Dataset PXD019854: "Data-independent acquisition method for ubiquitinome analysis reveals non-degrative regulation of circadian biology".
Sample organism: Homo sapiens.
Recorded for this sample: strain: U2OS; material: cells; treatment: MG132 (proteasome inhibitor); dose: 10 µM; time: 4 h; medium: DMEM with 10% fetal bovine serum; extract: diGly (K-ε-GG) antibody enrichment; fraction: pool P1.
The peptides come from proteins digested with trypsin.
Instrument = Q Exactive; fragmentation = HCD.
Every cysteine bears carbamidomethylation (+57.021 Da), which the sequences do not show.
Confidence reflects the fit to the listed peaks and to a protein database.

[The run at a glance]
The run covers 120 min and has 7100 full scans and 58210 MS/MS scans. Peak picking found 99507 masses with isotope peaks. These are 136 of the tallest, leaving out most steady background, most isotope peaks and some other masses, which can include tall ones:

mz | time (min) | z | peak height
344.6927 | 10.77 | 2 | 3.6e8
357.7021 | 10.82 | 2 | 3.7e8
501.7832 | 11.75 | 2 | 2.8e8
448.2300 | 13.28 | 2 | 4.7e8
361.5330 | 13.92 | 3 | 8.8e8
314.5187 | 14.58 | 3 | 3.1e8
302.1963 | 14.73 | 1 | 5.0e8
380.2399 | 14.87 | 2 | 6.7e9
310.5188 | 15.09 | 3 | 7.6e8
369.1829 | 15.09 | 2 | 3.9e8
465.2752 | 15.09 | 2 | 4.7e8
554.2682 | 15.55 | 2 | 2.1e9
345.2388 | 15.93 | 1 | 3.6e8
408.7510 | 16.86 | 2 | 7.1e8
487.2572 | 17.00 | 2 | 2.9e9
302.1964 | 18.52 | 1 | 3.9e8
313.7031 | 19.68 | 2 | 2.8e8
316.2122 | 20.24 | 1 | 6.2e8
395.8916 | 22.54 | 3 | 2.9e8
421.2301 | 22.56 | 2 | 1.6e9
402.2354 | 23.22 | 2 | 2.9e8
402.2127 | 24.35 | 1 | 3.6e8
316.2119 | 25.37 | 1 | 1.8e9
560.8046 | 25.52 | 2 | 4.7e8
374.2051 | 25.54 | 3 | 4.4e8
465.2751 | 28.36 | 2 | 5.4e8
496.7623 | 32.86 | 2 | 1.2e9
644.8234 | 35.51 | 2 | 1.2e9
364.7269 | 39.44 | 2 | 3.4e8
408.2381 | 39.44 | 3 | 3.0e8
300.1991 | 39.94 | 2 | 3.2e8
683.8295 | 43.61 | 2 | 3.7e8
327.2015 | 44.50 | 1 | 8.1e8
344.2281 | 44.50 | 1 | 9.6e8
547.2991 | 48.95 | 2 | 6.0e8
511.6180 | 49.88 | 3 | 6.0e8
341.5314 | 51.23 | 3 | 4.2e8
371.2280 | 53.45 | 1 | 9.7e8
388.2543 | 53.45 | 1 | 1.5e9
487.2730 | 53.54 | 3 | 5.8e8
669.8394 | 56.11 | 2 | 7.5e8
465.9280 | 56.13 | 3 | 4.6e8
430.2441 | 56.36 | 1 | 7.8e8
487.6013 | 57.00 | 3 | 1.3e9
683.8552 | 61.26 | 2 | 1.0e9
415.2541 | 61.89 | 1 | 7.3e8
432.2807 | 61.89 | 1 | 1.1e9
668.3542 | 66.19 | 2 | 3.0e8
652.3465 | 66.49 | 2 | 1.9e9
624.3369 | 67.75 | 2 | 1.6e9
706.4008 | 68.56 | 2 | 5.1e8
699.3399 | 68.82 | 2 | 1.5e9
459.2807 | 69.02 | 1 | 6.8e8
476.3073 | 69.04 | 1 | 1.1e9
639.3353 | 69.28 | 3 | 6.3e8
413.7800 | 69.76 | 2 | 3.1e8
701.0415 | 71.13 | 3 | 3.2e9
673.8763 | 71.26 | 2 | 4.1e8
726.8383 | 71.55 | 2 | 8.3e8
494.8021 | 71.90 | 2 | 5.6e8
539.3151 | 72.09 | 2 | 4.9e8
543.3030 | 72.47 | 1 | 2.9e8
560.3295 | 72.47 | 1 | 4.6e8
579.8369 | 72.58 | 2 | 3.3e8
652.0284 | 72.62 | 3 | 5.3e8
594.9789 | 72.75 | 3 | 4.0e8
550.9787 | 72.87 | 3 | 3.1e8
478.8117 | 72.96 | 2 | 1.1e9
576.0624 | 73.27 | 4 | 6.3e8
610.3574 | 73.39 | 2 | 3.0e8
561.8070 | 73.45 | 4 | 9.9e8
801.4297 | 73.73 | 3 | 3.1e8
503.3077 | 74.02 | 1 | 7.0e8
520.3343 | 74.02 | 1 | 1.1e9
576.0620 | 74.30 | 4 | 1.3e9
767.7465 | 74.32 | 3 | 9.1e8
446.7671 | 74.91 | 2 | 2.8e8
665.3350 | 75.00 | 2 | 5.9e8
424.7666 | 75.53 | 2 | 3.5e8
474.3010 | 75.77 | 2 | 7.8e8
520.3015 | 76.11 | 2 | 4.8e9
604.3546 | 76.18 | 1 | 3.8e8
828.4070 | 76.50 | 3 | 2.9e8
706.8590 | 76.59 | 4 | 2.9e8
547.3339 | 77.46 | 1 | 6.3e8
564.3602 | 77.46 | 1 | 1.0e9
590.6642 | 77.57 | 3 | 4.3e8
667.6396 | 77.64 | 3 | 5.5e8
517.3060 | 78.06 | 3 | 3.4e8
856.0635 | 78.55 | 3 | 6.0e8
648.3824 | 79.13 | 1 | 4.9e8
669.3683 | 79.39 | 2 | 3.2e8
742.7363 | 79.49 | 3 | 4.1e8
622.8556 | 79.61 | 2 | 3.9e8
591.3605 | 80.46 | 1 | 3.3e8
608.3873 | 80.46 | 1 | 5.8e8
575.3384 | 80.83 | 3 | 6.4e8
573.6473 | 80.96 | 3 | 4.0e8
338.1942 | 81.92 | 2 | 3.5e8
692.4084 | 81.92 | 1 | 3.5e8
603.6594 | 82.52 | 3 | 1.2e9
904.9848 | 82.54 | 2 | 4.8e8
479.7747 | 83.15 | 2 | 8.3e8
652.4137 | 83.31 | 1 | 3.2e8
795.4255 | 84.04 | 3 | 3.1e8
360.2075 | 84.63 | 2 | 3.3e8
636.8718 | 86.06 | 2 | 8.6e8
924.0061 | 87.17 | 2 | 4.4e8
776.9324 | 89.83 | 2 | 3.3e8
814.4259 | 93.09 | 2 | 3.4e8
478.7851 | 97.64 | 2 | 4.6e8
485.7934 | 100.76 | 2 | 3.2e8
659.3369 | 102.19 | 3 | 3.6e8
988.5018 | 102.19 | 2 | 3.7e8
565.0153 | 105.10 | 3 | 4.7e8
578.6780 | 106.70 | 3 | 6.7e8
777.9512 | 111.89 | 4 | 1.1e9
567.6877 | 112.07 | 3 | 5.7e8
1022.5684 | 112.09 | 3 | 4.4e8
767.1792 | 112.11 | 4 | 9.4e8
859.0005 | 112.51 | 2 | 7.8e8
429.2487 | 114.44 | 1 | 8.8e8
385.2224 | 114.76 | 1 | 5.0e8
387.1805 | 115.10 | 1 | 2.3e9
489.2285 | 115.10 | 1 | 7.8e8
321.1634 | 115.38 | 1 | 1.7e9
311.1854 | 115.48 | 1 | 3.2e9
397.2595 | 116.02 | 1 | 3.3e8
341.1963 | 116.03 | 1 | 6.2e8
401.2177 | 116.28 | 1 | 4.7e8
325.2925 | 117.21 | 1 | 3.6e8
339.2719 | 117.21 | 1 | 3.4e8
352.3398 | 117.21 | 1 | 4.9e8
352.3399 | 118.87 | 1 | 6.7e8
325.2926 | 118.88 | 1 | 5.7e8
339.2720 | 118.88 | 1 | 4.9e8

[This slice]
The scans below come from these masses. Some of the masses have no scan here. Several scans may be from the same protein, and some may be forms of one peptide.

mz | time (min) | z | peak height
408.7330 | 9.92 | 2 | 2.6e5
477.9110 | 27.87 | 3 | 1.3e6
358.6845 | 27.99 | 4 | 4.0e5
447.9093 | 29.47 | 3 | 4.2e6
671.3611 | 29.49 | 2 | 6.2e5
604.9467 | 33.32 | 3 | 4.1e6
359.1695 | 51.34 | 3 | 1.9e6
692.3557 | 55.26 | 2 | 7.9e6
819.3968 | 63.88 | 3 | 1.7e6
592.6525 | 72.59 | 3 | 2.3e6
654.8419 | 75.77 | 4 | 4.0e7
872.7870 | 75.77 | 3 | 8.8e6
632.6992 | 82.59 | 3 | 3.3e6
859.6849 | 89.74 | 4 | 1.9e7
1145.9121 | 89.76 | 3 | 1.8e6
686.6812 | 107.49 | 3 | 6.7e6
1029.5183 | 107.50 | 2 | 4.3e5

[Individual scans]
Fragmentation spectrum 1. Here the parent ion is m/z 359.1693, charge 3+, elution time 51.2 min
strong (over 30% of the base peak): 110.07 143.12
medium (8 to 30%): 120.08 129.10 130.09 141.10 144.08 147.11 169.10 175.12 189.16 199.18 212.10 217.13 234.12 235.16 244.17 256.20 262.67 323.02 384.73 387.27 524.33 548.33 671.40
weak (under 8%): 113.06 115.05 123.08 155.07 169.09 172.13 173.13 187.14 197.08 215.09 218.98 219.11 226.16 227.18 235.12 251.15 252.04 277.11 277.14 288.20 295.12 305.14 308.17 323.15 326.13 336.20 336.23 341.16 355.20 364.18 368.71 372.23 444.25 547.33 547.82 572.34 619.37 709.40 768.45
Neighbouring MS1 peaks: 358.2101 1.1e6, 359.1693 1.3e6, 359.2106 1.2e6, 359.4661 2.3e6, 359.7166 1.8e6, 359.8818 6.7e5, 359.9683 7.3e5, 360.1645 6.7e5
Peptide call: unidentified

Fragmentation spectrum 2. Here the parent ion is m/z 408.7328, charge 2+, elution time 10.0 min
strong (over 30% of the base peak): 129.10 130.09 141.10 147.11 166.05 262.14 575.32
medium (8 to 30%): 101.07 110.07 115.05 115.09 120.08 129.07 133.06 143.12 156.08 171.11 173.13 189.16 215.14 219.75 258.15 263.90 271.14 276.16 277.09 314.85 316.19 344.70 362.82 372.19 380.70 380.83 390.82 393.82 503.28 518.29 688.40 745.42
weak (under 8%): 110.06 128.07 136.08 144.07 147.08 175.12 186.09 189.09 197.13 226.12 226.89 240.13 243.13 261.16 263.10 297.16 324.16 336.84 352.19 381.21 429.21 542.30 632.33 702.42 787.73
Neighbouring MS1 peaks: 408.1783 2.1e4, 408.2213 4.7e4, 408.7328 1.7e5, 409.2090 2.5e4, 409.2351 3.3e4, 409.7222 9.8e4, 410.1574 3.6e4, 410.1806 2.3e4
Peptide call: AGLGK(+114.04)EK (very high, 98%)
Protein: pre-rRNA 2'-O-ribose RNA methyltransferase FTSJ3 (FTSJ3, Q8IY81)
Interpreted peaks: 147.11 (y1) | 276.16 (y2) | 518.29 (y3) | 575.32 (y4) | 688.40 (y5) | 344.70 (y5^2) | 745.42 (y6) | 129.07 (b2) | 129.10 (y1-H2O) | 130.09 (y1-NH3) | 258.15 (y2-H2O) | 101.07 (a2) | 429.21 (int GK(+114.04)E) | 542.30 (int LGK(+114.04)E)

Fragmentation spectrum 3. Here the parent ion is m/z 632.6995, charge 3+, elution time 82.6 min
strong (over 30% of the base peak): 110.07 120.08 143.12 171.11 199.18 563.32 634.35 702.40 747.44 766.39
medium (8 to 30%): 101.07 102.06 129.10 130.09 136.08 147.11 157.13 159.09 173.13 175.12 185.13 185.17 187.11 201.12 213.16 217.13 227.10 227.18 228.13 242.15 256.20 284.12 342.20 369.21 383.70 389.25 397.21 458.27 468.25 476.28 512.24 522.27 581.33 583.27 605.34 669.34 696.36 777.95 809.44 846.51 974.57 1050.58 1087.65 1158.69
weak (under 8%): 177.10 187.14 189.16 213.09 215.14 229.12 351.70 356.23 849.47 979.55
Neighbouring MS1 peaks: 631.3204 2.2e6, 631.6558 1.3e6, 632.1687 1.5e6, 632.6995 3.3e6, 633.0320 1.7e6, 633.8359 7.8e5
Peptide call: ILDPEGLALGAVIASSK(+114.04)K (very high, 99%)
Protein: pre-rRNA 2'-O-ribose RNA methyltransferase FTSJ3 (FTSJ3, Q8IY81)
Interpreted peaks: 147.11 (y1) | 389.25 (y2) | 476.28 (y3) | 563.32 (y4) | 634.35 (y5) | 747.44 (y6) | 846.51 (y7) | 974.57 (y9) | 1087.65 (y10) | 1158.69 (y11) | 777.95 (y15^2) | 227.18 (b2) | 342.20 (b3) | 809.44 (b8) | 979.55 (b10) | 1050.58 (b11) | 129.10 (y1-H2O) | 130.09 (y1-NH3) | 458.27 (y3-H2O) | 199.18 (a2) | 228.13 (int GAV) | 242.15 (int GLA) | 284.12 (int PEG) | 397.21 (int PEGL) | 468.25 (int PEGLA) | 581.33 (int PEGLAL) | 102.06 (immonium E)

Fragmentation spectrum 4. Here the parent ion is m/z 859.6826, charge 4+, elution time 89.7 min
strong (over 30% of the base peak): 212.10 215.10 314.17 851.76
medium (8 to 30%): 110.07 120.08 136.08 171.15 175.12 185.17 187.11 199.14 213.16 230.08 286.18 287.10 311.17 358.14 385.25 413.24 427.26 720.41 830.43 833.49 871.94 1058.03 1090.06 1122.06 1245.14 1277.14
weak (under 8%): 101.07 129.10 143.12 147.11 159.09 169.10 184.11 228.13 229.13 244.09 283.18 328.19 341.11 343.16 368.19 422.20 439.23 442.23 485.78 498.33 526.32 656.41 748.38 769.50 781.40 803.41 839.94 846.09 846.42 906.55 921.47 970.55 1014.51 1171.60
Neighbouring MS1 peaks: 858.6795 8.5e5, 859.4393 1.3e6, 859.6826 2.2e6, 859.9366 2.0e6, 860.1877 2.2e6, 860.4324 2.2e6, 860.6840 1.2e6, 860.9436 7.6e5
Peptide call: VDVVLNDGAPNVGASWVHDAYSQAHLTLM(+15.99)ALR (very high, 99%)
Protein: pre-rRNA 2'-O-ribose RNA methyltransferase FTSJ3 (FTSJ3, Q8IY81)
Interpreted peaks: 175.12 (y1) | 720.41 (y6) | 833.49 (y7) | 970.55 (y8) | 485.78 (y8^2) | 803.41 (y14^2) | 871.94 (y15^2) | 921.47 (y16^2) | 1014.51 (y17^2) | 1058.03 (y18^2) | 1122.06 (y20^2) | 748.38 (y20^3) | 1171.60 (y21^2) | 781.40 (y21^3) | 1277.14 (y23^2) | 851.76 (y23^3) | 215.10 (b2) | 314.17 (b3) | 413.24 (b4) | 526.32 (b5) | 656.41 (y6-CH4SO) | 769.50 (y7-CH4SO) | 906.55 (y8-CH4SO) | 839.94 (y15-CH4SO^2) | 1090.06 (y20-CH4SO^2) | 1245.14 (y23-CH4SO^2) | 187.11 (a2) | 286.18 (a3) | 385.25 (a4) | 498.33 (a5) | 169.10 (int AP) | 171.15 (int VV-CO) | 184.11 (int PN-CO) | 185.17 (int VL-CO) | 199.14 (int VV) | 212.10 (int PN) | 213.16 (int VL) | 228.13 (int LN) | 230.08 (int ND) | 244.09 (int DGA) | 287.10 (int NDG) | 311.17 (int PNV) | 343.16 (int LND) | 358.14 (int NDGA) | 368.19 (int PNVG) | 427.26 (int DVVL) | 439.23 (int PNVGA) | 442.23 (int VLND) | 101.07 (immonium Q) | 110.07 (immonium H) | 136.08 (immonium Y) | 159.09 (immonium W)

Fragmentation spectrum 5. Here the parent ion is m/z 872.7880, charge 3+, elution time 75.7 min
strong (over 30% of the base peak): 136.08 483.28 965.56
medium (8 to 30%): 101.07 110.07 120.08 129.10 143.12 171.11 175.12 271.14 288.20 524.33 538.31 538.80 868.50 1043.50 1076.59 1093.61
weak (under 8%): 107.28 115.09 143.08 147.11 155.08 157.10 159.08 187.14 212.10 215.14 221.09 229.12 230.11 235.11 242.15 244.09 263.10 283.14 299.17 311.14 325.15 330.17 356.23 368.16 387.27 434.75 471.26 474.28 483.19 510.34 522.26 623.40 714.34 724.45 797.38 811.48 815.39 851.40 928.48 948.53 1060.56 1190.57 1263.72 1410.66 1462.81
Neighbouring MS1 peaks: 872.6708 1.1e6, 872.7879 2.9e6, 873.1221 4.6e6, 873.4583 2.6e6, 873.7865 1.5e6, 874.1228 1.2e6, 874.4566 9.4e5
Peptide call: LK(+114.04)DDQTLDFYGIQPGSTVHVLR (very high, 99%)
Protein: Ubiquitin-like protein 7 (UBL7, Q96S82)
Interpreted peaks: 175.12 (y1) | 288.20 (y2) | 387.27 (y3) | 524.33 (y4) | 623.40 (y5) | 724.45 (y6) | 811.48 (y7) | 868.50 (y8) | 434.75 (y8^2) | 965.56 (y9) | 483.28 (y9^2) | 1093.61 (y10) | 1263.72 (y12) | 356.23 (b2) | 471.26 (b3) | 714.34 (b5) | 815.39 (b6) | 928.48 (b7) | 1043.50 (b8) | 522.26 (b8^2) | 1190.57 (b9) | 1410.66 (b11) | 948.53 (y9-NH3) | 474.28 (y9-H2O^2) | 1076.59 (y10-NH3) | 538.31 (y10-H2O^2) | 538.80 (y10-NH3^2) | 797.38 (b6-H2O) | 143.12 (int GI-CO) | 155.08 (int PG) | 171.11 (int GI) | 187.14 (int TL-CO) | 212.10 (int QT-H2O) | 215.14 (int TL) | 221.09 (int YG) | 229.12 (int LD) | 230.11 (int QT) | 235.11 (int DF-CO) | 242.15 (int IQ) | 244.09 (int DQ) | 263.10 (int DF) | 283.14 (int QPG) | 299.17 (int GIQ) | 311.14 (int FY) | 330.17 (int TLD) | 368.16 (int FYG) | 483.19 (int DFYG) | 101.07 (immonium Q) | 110.07 (immonium H) | 120.08 (immonium F) | 136.08 (immonium Y)

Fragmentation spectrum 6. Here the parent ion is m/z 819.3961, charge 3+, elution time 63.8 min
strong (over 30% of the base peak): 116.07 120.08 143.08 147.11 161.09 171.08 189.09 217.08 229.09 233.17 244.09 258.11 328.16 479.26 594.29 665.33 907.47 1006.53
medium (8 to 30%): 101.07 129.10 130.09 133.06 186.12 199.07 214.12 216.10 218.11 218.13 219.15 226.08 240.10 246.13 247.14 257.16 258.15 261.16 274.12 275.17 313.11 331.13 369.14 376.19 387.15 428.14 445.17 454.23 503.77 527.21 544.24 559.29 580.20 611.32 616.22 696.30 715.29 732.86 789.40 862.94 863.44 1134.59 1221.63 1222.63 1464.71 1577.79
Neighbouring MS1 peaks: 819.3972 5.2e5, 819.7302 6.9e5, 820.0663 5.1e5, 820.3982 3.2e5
Peptide call: STSENNVFLDQSQVK(+114.04)ADGFQK (very high, 99%)
Protein: Myoneurin (MYNN, Q9NPC7)
Interpreted peaks: 147.11 (y1) | 275.17 (y2) | 479.26 (y4) | 594.29 (y5) | 665.33 (y6) | 907.47 (y7) | 454.23 (y7^2) | 1006.53 (y8) | 503.77 (y8^2) | 1134.59 (y9) | 1221.63 (y10) | 611.32 (y10^2) | 1464.71 (y12) | 732.86 (y12^2) | 1577.79 (y13) | 789.40 (y13^2) | 862.94 (y14^2) | 189.09 (b2) | 129.10 (y1-H2O) | 130.09 (y1-NH3) | 257.16 (y2-H2O) | 258.15 (y2-NH3) | 559.29 (y9-NH3^2) | 171.08 (b2-H2O) | 258.11 (b3-H2O) | 387.15 (b4-H2O) | 616.22 (b6-NH3) | 715.29 (b7-NH3) | 161.09 (a2) | 186.12 (int NV-CO) | 199.07 (int SE-H2O) | 214.12 (int NV) | 216.10 (int QS) | 217.08 (int SE) | 219.15 (int VF-CO) | 226.08 (int EN-H2O) | 229.09 (int NN) | 233.17 (int FL-CO) | 244.09 (int EN) | 247.14 (int VF) | 261.16 (int FL) | 313.11 (int SEN-H2O) | 328.16 (int NNV) | 331.13 (int SEN) | 376.19 (int FLD) | 445.17 (int SENN) | 101.07 (immonium Q) | 120.08 (immonium F) | 863.44 (y14^2 13C) | 1222.63 (y10 13C)

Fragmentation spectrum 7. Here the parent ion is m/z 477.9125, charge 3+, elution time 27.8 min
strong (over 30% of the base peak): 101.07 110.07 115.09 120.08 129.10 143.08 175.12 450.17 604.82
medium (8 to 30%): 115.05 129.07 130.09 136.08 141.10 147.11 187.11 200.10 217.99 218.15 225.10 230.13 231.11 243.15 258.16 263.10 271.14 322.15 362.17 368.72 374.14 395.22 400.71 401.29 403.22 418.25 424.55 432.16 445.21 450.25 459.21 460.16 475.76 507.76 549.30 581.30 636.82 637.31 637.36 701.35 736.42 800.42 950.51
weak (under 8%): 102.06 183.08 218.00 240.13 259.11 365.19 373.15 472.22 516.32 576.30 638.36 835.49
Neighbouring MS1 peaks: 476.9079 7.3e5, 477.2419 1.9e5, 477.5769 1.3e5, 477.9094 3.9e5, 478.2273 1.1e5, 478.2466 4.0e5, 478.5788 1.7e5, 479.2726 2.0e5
Peptide call: AAQFDVVK(+114.04)HM(+15.99)R (very high, 99%)
Protein: DNA-directed RNA polymerase III subunit RPC2 (POLR3B, Q9NW08)
Interpreted peaks: 175.12 (y1) | 322.15 (y2) | 459.21 (y3) | 701.35 (y4) | 800.42 (y5) | 400.71 (y5^2) | 450.25 (y6^2) | 507.76 (y7^2) | 581.30 (y8^2) | 143.08 (b2) | 271.14 (b3) | 258.16 (y2-CH4SO) | 395.22 (y3-CH4SO) | 736.42 (y5-CH4SO) | 368.72 (y5-CH4SO^2) | 835.49 (y6-CH4SO) | 418.25 (y6-CH4SO^2) | 950.51 (y7-CH4SO) | 475.76 (y7-CH4SO^2) | 549.30 (y8-CH4SO^2) | 636.82 (y9-NH3^2) | 115.09 (a2) | 243.15 (a3) | 362.17 (int FDV) | 101.07 (immonium Q) | 110.07 (immonium H) | 120.08 (immonium F)

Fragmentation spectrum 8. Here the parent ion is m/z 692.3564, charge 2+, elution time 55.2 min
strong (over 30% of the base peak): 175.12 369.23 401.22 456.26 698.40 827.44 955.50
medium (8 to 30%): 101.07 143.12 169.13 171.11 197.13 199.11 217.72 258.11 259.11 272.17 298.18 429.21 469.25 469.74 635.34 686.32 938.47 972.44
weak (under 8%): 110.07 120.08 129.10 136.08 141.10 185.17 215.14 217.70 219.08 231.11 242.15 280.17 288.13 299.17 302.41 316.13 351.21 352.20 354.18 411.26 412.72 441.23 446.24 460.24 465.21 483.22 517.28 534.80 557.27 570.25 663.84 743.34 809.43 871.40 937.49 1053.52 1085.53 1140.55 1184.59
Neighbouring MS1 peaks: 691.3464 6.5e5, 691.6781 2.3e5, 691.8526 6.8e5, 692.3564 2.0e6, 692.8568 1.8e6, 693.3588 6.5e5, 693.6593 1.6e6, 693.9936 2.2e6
Peptide call: (-17.03)-QFGLQEK(+114.04)SPPR (very high, 99%)
Protein: Lipase maturation factor 2 (LMF2, Q9BU23)
Interpreted peaks: 175.12 (y1) | 272.17 (y2) | 369.23 (y3) | 456.26 (y4) | 698.40 (y5) | 827.44 (y6) | 955.50 (y7) | 534.80 (y8^2) | 259.11 (b2) | 316.13 (b3) | 429.21 (b4) | 557.27 (b5) | 686.32 (b6) | 351.21 (y3-H2O) | 352.20 (y3-NH3) | 809.43 (y6-H2O) | 937.49 (y7-H2O) | 938.47 (y7-NH3) | 469.25 (y7-H2O^2) | 469.74 (y7-NH3^2) | 231.11 (a2) | 288.13 (a3) | 401.22 (a4) | 143.12 (int GL-CO) | 171.11 (int GL) | 242.15 (int LQ) | 258.11 (int QE) | 299.17 (int GLQ) | 446.24 (int FGLQ) | 101.07 (immonium Q) | 120.08 (immonium F)

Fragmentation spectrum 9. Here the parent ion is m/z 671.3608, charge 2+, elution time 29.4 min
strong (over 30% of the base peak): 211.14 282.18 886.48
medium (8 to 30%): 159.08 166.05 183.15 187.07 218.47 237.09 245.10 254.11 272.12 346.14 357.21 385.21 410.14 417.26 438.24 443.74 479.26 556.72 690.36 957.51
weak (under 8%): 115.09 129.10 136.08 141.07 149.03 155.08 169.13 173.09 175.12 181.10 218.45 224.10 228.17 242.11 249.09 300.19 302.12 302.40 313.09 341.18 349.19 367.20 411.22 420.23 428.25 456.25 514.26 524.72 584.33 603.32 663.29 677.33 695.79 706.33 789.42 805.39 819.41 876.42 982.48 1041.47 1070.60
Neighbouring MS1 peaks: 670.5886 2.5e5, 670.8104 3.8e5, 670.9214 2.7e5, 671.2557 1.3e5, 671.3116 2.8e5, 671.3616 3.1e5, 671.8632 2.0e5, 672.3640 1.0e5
Peptide call: SSPLAPVSGEK(+114.04)R (very high, 99%)
Protein: Lipase maturation factor 2 (LMF2, Q9BU23)
Interpreted peaks: 175.12 (y1) | 417.26 (y2) | 603.32 (y4) | 690.36 (y5) | 789.42 (y6) | 886.48 (y7) | 443.74 (y7^2) | 957.51 (y8) | 479.26 (y8^2) | 1070.60 (y9) | 584.33 (y10^2) | 272.12 (b3) | 385.21 (b4) | 456.25 (b5) | 254.11 (b3-H2O) | 367.20 (b4-H2O) | 438.24 (b5-H2O) | 357.21 (a4) | 428.25 (a5) | 282.18 (int PLA) | 341.18 (int PVSG)

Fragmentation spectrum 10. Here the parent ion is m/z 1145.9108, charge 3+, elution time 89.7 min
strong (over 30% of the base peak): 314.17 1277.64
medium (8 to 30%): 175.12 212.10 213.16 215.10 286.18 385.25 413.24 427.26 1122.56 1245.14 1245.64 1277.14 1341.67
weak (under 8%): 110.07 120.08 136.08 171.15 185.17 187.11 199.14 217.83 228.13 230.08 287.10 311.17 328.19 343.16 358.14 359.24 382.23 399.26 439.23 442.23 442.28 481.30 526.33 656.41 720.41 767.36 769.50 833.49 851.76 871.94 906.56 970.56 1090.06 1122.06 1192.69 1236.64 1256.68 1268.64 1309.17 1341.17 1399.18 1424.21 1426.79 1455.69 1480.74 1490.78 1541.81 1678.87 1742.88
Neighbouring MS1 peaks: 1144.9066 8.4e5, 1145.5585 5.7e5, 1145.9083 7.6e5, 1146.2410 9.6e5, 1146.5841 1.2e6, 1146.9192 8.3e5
Same neutral mass as scan 4, in a different charge state and at about the same time. The peaks in common include scan 4's b5, y1, y6, y7, y8, y15^2, y20^2 and y23^2.
Peptide call: VDVVLNDGAPNVGASWVHDAYSQAHLTLM(+15.99)ALR (high, 90%)
Protein: pre-rRNA 2'-O-ribose RNA methyltransferase FTSJ3 (FTSJ3, Q8IY81)
Interpreted peaks: 175.12 (y1) | 359.24 (y3) | 720.41 (y6) | 833.49 (y7) | 970.56 (y8) | 1256.68 (y11) | 1490.78 (y13) | 1742.88 (y15) | 871.94 (y15^2) | 1122.06 (y20^2) | 1277.14 (y23^2) | 1341.17 (y25^2) | 1455.69 (y27^2) | 215.10 (b2) | 314.17 (b3) | 413.24 (b4) | 526.33 (b5) | 442.28 (y4-CH4SO) | 656.41 (y6-CH4SO) | 769.50 (y7-CH4SO) | 906.56 (y8-CH4SO) | 1192.69 (y11-CH4SO) | 1426.79 (y13-CH4SO) | 1541.81 (y14-CH4SO) | 1678.87 (y15-CH4SO) | 1090.06 (y20-CH4SO^2) | 1245.14 (y23-CH4SO^2) | 1268.64 (y23-NH3^2) | 1309.17 (y25-CH4SO^2) | 187.11 (a2) | 286.18 (a3) | 385.25 (a4) | 171.15 (int VV-CO) | 185.17 (int VL-CO) | 199.14 (int VV) | 212.10 (int PN) | 213.16 (int VL) | 228.13 (int LN) | 230.08 (int ND) | 287.10 (int NDG) | 311.17 (int PNV) | 343.16 (int LND) | 358.14 (int NDGA) | 427.26 (int DVVL) | 442.23 (int VLND) | 110.07 (immonium H) | 136.08 (immonium Y) | 1122.56 (y20^2 13C) | 1245.64 (y23-CH4SO^2 13C) | 1277.64 (y23^2 13C) | 1341.67 (y25^2 13C)

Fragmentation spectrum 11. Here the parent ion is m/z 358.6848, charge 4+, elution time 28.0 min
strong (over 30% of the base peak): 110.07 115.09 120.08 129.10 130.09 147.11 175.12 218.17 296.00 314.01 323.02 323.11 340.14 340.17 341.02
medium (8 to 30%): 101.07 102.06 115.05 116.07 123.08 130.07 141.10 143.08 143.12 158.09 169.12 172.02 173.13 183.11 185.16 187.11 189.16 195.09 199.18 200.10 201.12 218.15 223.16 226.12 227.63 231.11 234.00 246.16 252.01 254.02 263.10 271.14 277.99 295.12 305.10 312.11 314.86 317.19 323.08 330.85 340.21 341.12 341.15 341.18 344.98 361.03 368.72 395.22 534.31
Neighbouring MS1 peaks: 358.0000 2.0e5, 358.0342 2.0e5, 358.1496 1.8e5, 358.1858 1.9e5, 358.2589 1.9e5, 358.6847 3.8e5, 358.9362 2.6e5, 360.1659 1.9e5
Same neutral mass as scan 7, in a different charge state and at about the same time. Recurring here: scan 7's b2, b3 and y1.
Peptide call: AAQFDVVK(+114.04)HM(+15.99)R (high, 85%)
Protein: DNA-directed RNA polymerase III subunit RPC2 (POLR3B, Q9NW08)
Interpreted peaks: 175.12 (y1) | 143.08 (b2) | 271.14 (b3) | 158.09 (y1-NH3) | 395.22 (y3-CH4SO) | 115.09 (a2) | 101.07 (immonium Q) | 110.07 (immonium H) | 120.08 (immonium F)

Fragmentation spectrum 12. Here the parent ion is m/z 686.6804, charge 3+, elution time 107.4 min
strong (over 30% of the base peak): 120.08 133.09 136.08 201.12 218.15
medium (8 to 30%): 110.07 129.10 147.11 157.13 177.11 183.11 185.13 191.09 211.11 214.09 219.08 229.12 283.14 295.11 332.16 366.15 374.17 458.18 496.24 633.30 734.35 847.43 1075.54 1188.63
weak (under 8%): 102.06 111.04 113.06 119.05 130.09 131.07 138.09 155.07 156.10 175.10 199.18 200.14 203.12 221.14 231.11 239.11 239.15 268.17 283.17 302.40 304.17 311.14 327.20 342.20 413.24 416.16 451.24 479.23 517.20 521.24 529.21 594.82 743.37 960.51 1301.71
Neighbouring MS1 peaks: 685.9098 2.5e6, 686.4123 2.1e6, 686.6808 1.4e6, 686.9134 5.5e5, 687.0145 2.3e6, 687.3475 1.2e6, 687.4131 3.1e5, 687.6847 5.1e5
Peptide call: EVYFM(+15.99)AIIDILTHYDAK (very high, 99%)
Protein: Phosphatidylinositol 5-phosphate 4-kinase type-2 alpha (PIP4K2A, P48426)
Interpreted peaks: 147.11 (y1) | 218.15 (y2) | 496.24 (y4) | 633.30 (y5) | 734.35 (y6) | 847.43 (y7) | 960.51 (y8) | 1075.54 (y9) | 1188.63 (y10) | 594.82 (y10^2) | 1301.71 (y11) | 229.12 (b2) | 129.10 (y1-H2O) | 130.09 (y1-NH3) | 200.14 (y2-H2O) | 211.11 (b2-H2O) | 374.17 (b3-H2O) | 521.24 (b4-H2O) | 102.06 (a1) | 201.12 (a2) | 157.13 (int AI-CO) | 185.13 (int AI) | 191.09 (int M(+15.99)A-CO) | 219.08 (int M(+15.99)A) | 239.11 (int TH) | 283.14 (int YF-CO) | 295.11 (int FM(+15.99)) | 311.14 (int YF) | 332.16 (int M(+15.99)AI) | 342.20 (int IID) | 366.15 (int FM(+15.99)A) | 413.24 (int AIID) | 416.16 (int HYD) | 458.18 (int YFM(+15.99)) | 479.23 (int FM(+15.99)AI) | 517.20 (int THYD) | 529.21 (int YFM(+15.99)A) | 110.07 (immonium H) | 120.08 (immonium F) | 136.08 (immonium Y)

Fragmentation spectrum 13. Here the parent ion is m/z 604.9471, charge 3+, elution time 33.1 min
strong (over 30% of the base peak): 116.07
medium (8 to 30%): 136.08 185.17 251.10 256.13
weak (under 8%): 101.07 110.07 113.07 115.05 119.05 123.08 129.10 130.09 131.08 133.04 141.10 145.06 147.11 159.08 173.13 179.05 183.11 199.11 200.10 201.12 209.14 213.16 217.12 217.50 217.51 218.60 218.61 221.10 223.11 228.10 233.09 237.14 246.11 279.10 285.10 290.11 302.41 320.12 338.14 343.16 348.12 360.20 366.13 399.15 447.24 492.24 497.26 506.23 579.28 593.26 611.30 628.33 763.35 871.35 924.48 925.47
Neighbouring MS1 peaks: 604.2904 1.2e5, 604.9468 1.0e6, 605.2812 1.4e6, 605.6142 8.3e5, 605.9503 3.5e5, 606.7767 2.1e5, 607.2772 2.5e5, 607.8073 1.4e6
Peptide call: LVM(+15.99)HNK(+114.04)ADYSYSGTP (very high, 99%)
Protein: Protein unc-119 homolog A (UNC119, Q13432)
Interpreted peaks: 116.07 (y1) | 217.12 (y2) | 213.16 (b2) | 360.20 (b3) | 497.26 (b4) | 611.30 (b5) | 924.48 (b7) | 199.11 (y2-H2O) | 256.13 (y3-H2O) | 343.16 (y4-H2O) | 506.23 (y5-H2O) | 593.26 (y6-H2O) | 871.35 (y8-H2O) | 185.17 (a2) | 131.08 (int GT-CO) | 145.06 (int SG) | 159.08 (int GT) | 223.11 (int YS-CO) | 228.10 (int SGT-H2O) | 233.09 (int YS-H2O) | 246.11 (int SGT) | 251.10 (int YS) | 279.10 (int DY) | 285.10 (int M(+15.99)H) | 320.12 (int SYS-H2O) | 338.14 (int SYS) | 348.12 (int DYS-H2O) | 366.13 (int DYS) | 399.15 (int M(+15.99)HN) | 110.07 (immonium H) | 136.08 (immonium Y)

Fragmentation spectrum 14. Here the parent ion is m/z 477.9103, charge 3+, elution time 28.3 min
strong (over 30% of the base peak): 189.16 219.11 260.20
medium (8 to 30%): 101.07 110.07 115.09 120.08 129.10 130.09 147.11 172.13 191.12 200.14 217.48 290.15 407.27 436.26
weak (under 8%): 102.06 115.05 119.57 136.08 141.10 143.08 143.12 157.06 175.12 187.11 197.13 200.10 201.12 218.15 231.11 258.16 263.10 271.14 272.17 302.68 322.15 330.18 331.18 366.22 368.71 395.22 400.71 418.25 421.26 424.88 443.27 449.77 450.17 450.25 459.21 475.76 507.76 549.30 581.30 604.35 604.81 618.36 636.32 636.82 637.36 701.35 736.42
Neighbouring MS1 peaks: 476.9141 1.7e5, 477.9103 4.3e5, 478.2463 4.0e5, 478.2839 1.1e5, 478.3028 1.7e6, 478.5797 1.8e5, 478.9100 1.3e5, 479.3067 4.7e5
Same neutral mass as scan 11, at another charge and at about the same time. The peaks in common include that scan's b2, b3 and y1.
Peptide call: AAQFDVVK(+114.04)HM(+15.99)R (very high, 99%)
Protein: DNA-directed RNA polymerase III subunit RPC2 (POLR3B, Q9NW08)
Interpreted peaks: 175.12 (y1) | 322.15 (y2) | 459.21 (y3) | 701.35 (y4) | 400.71 (y5^2) | 450.25 (y6^2) | 507.76 (y7^2) | 581.30 (y8^2) | 143.08 (b2) | 271.14 (b3) | 258.16 (y2-CH4SO) | 395.22 (y3-CH4SO) | 736.42 (y5-CH4SO) | 368.71 (y5-CH4SO^2) | 418.25 (y6-CH4SO^2) | 475.76 (y7-CH4SO^2) | 549.30 (y8-CH4SO^2) | 636.32 (y9-H2O^2) | 636.82 (y9-NH3^2) | 115.09 (a2) | 101.07 (immonium Q) | 110.07 (immonium H) | 120.08 (immonium F)

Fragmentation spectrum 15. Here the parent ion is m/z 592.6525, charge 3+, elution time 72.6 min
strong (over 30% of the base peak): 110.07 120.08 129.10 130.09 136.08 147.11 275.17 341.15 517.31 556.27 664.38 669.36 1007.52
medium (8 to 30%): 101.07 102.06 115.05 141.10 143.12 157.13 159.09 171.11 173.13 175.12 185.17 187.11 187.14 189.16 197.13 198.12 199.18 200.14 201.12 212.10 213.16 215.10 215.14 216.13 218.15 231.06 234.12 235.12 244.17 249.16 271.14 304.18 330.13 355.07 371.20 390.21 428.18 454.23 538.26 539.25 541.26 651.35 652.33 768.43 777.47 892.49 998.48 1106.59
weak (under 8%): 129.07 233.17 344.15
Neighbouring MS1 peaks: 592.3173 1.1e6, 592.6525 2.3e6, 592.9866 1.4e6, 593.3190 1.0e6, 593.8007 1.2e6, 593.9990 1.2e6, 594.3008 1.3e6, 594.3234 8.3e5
Peptide call: KSPNELVDDLFK(+114.04)GAK isolated at M+1 (very high, 99%)
Protein: NSFL1 cofactor p47 (NSFL1C, Q9UNZ2)
Interpreted peaks: 147.11 (y1) | 218.15 (y2) | 275.17 (y3) | 517.31 (y4) | 664.38 (y5) | 777.47 (y6) | 892.49 (y7) | 1007.52 (y8) | 1106.59 (y9) | 216.13 (b2) | 556.27 (b5) | 669.36 (b6) | 768.43 (b7) | 998.48 (b9) | 129.10 (y1-H2O) | 130.09 (y1-NH3) | 200.14 (y2-H2O) | 201.12 (y2-NH3) | 198.12 (b2-H2O) | 538.26 (b5-H2O) | 539.25 (b5-NH3) | 651.35 (b6-H2O) | 652.33 (b6-NH3) | 101.07 (int GA-CO) | 129.07 (int GA) | 185.17 (int LV-CO) | 187.11 (int VD-CO) | 212.10 (int PN) | 213.16 (int LV) | 215.10 (int VD) | 231.06 (int DD) | 330.13 (int VDD) | 341.15 (int PNE) | 344.15 (int DDL) | 371.20 (int K(+114.04)GA) | 390.21 (int FK(+114.04)) | 428.18 (int SPNE) | 454.23 (int PNEL) | 102.06 (immonium E) | 120.08 (immonium F)

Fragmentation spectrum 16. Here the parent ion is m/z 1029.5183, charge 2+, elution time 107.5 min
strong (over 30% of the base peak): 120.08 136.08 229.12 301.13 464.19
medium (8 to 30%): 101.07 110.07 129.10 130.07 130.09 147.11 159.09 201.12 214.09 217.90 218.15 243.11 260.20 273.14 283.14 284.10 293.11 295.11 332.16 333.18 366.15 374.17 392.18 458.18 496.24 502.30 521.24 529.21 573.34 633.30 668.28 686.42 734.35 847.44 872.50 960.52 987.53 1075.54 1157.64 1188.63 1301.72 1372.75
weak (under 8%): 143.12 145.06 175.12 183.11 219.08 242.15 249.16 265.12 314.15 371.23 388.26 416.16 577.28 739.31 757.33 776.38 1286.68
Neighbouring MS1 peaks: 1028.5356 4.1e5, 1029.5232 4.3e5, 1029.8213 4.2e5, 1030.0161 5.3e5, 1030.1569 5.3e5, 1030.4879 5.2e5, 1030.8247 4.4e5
The same neutral mass as scan 12, at another charge and at about the same time. The peaks in common include scan 12's y4, y5, y6, y7, y8, y9, y10 and y11.
Peptide call: EVYFM(+15.99)AIIDILTHYDAK (very high, 99%)
Protein: Phosphatidylinositol 5-phosphate 4-kinase type-2 alpha (PIP4K2A, P48426)
Interpreted peaks: 147.11 (y1) | 218.15 (y2) | 333.18 (y3) | 496.24 (y4) | 633.30 (y5) | 734.35 (y6) | 847.44 (y7) | 960.52 (y8) | 1075.54 (y9) | 1188.63 (y10) | 1301.72 (y11) | 1372.75 (y12) | 229.12 (b2) | 392.18 (b3) | 757.33 (b6) | 129.10 (y1-H2O) | 130.09 (y1-NH3) | 374.17 (b3-H2O) | 521.24 (b4-H2O) | 668.28 (b5-H2O) | 739.31 (b6-H2O) | 201.12 (a2) | 219.08 (int M(+15.99)A) | 273.14 (int HY-CO) | 295.11 (int FM(+15.99)) | 301.13 (int HY) | 332.16 (int M(+15.99)AI) | 366.15 (int FM(+15.99)A) | 416.16 (int HYD) | 458.18 (int YFM(+15.99)) | 529.21 (int YFM(+15.99)A) | 110.07 (immonium H) | 120.08 (immonium F) | 136.08 (immonium Y)

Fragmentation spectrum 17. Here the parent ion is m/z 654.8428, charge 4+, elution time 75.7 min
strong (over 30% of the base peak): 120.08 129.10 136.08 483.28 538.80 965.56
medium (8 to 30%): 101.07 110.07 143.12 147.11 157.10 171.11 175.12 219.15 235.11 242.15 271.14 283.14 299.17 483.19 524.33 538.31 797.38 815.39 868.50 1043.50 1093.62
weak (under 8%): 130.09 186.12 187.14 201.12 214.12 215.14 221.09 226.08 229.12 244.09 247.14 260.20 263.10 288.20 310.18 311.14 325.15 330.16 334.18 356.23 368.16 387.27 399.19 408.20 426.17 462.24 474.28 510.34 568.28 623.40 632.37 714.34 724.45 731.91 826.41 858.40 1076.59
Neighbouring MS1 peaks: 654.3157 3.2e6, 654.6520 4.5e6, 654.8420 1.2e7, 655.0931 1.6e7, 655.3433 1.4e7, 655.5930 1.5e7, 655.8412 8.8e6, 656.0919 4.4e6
Same neutral mass as scan 5, in a different charge state and at about the same time. The peaks in common include scan 5's y3, y4, y5, y6, y8, y9, y9^2 and y10.
Peptide call: LK(+114.04)DDQTLDFYGIQPGSTVHVLR (very high, 99%)
Protein: Ubiquitin-like protein 7 (UBL7, Q96S82)
Interpreted peaks: 175.12 (y1) | 288.20 (y2) | 387.27 (y3) | 524.33 (y4) | 623.40 (y5) | 724.45 (y6) | 868.50 (y8) | 965.56 (y9) | 483.28 (y9^2) | 1093.62 (y10) | 632.37 (y12^2) | 356.23 (b2) | 714.34 (b5) | 815.39 (b6) | 408.20 (b6^2) | 1043.50 (b8) | 826.41 (b13^2) | 474.28 (y9-H2O^2) | 1076.59 (y10-NH3) | 538.31 (y10-H2O^2) | 538.80 (y10-NH3^2) | 568.28 (b4-H2O) | 797.38 (b6-H2O) | 399.19 (b6-H2O^2) | 143.12 (int GI-CO) | 171.11 (int GI) | 187.14 (int TL-CO) | 201.12 (int TV) | 215.14 (int TL) | 221.09 (int YG) | 229.12 (int LD) | 235.11 (int DF-CO) | 242.15 (int IQ) | 244.09 (int DQ) | 263.10 (int DF) | 283.14 (int FY-CO) | 299.17 (int GIQ) | 311.14 (int FY) | 330.16 (int TLD) | 334.18 (int YGI) | 368.16 (int FYG) | 426.17 (int DFY) | 462.24 (int YGIQ) | 483.19 (int DFYG) | 101.07 (immonium Q) | 110.07 (immonium H) | 120.08 (immonium F) | 136.08 (immonium Y)

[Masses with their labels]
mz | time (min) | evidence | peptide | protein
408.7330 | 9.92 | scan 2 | AGLGK(+114.04)EK | FTSJ3
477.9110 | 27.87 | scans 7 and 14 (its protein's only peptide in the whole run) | AAQFDVVK(+114.04)HM(+15.99)R | POLR3B (rests on one peptide)
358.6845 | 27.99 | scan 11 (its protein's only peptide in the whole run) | AAQFDVVK(+114.04)HM(+15.99)R | POLR3B (rests on one peptide)
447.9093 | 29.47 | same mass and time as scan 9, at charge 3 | SSPLAPVSGEK(+114.04)R | LMF2
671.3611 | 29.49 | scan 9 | SSPLAPVSGEK(+114.04)R | LMF2
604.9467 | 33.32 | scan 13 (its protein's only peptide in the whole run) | LVM(+15.99)HNK(+114.04)ADYSYSGTP | UNC119 (rests on one peptide)
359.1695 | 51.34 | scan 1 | no label | -
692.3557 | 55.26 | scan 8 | (-17.03)-QFGLQEK(+114.04)SPPR | LMF2
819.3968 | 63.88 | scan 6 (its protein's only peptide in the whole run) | STSENNVFLDQSQVK(+114.04)ADGFQK | MYNN (rests on one peptide)
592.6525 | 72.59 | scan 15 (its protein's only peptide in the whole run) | KSPNELVDDLFK(+114.04)GAK isolated at M+1 | NSFL1C (rests on one peptide)
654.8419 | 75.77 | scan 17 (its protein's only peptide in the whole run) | LK(+114.04)DDQTLDFYGIQPGSTVHVLR | UBL7 (rests on one peptide)
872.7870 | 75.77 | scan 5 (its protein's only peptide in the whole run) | LK(+114.04)DDQTLDFYGIQPGSTVHVLR | UBL7 (rests on one peptide)
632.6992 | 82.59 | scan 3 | ILDPEGLALGAVIASSK(+114.04)K | FTSJ3
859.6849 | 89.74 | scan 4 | VDVVLNDGAPNVGASWVHDAYSQAHLTLM(+15.99)ALR | FTSJ3
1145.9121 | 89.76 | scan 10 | VDVVLNDGAPNVGASWVHDAYSQAHLTLM(+15.99)ALR | FTSJ3
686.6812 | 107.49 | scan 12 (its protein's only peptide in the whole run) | EVYFM(+15.99)AIIDILTHYDAK | PIP4K2A (rests on one peptide)
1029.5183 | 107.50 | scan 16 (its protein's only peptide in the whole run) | EVYFM(+15.99)AIIDILTHYDAK | PIP4K2A (rests on one peptide)

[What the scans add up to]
- Scans 2, 3, 4 and 10: 3 peptides of pre-rRNA 2'-O-ribose RNA methyltransferase FTSJ3 (FTSJ3, Q8IY81). These scans cover residues 111-142, 662-679 and 789-795 of its 847 residues.
- Scans 8 and 9: 2 peptides of Lipase maturation factor 2 (LMF2, Q9BU23). These scans cover residues 601-611 and 663-674 of its 707 residues.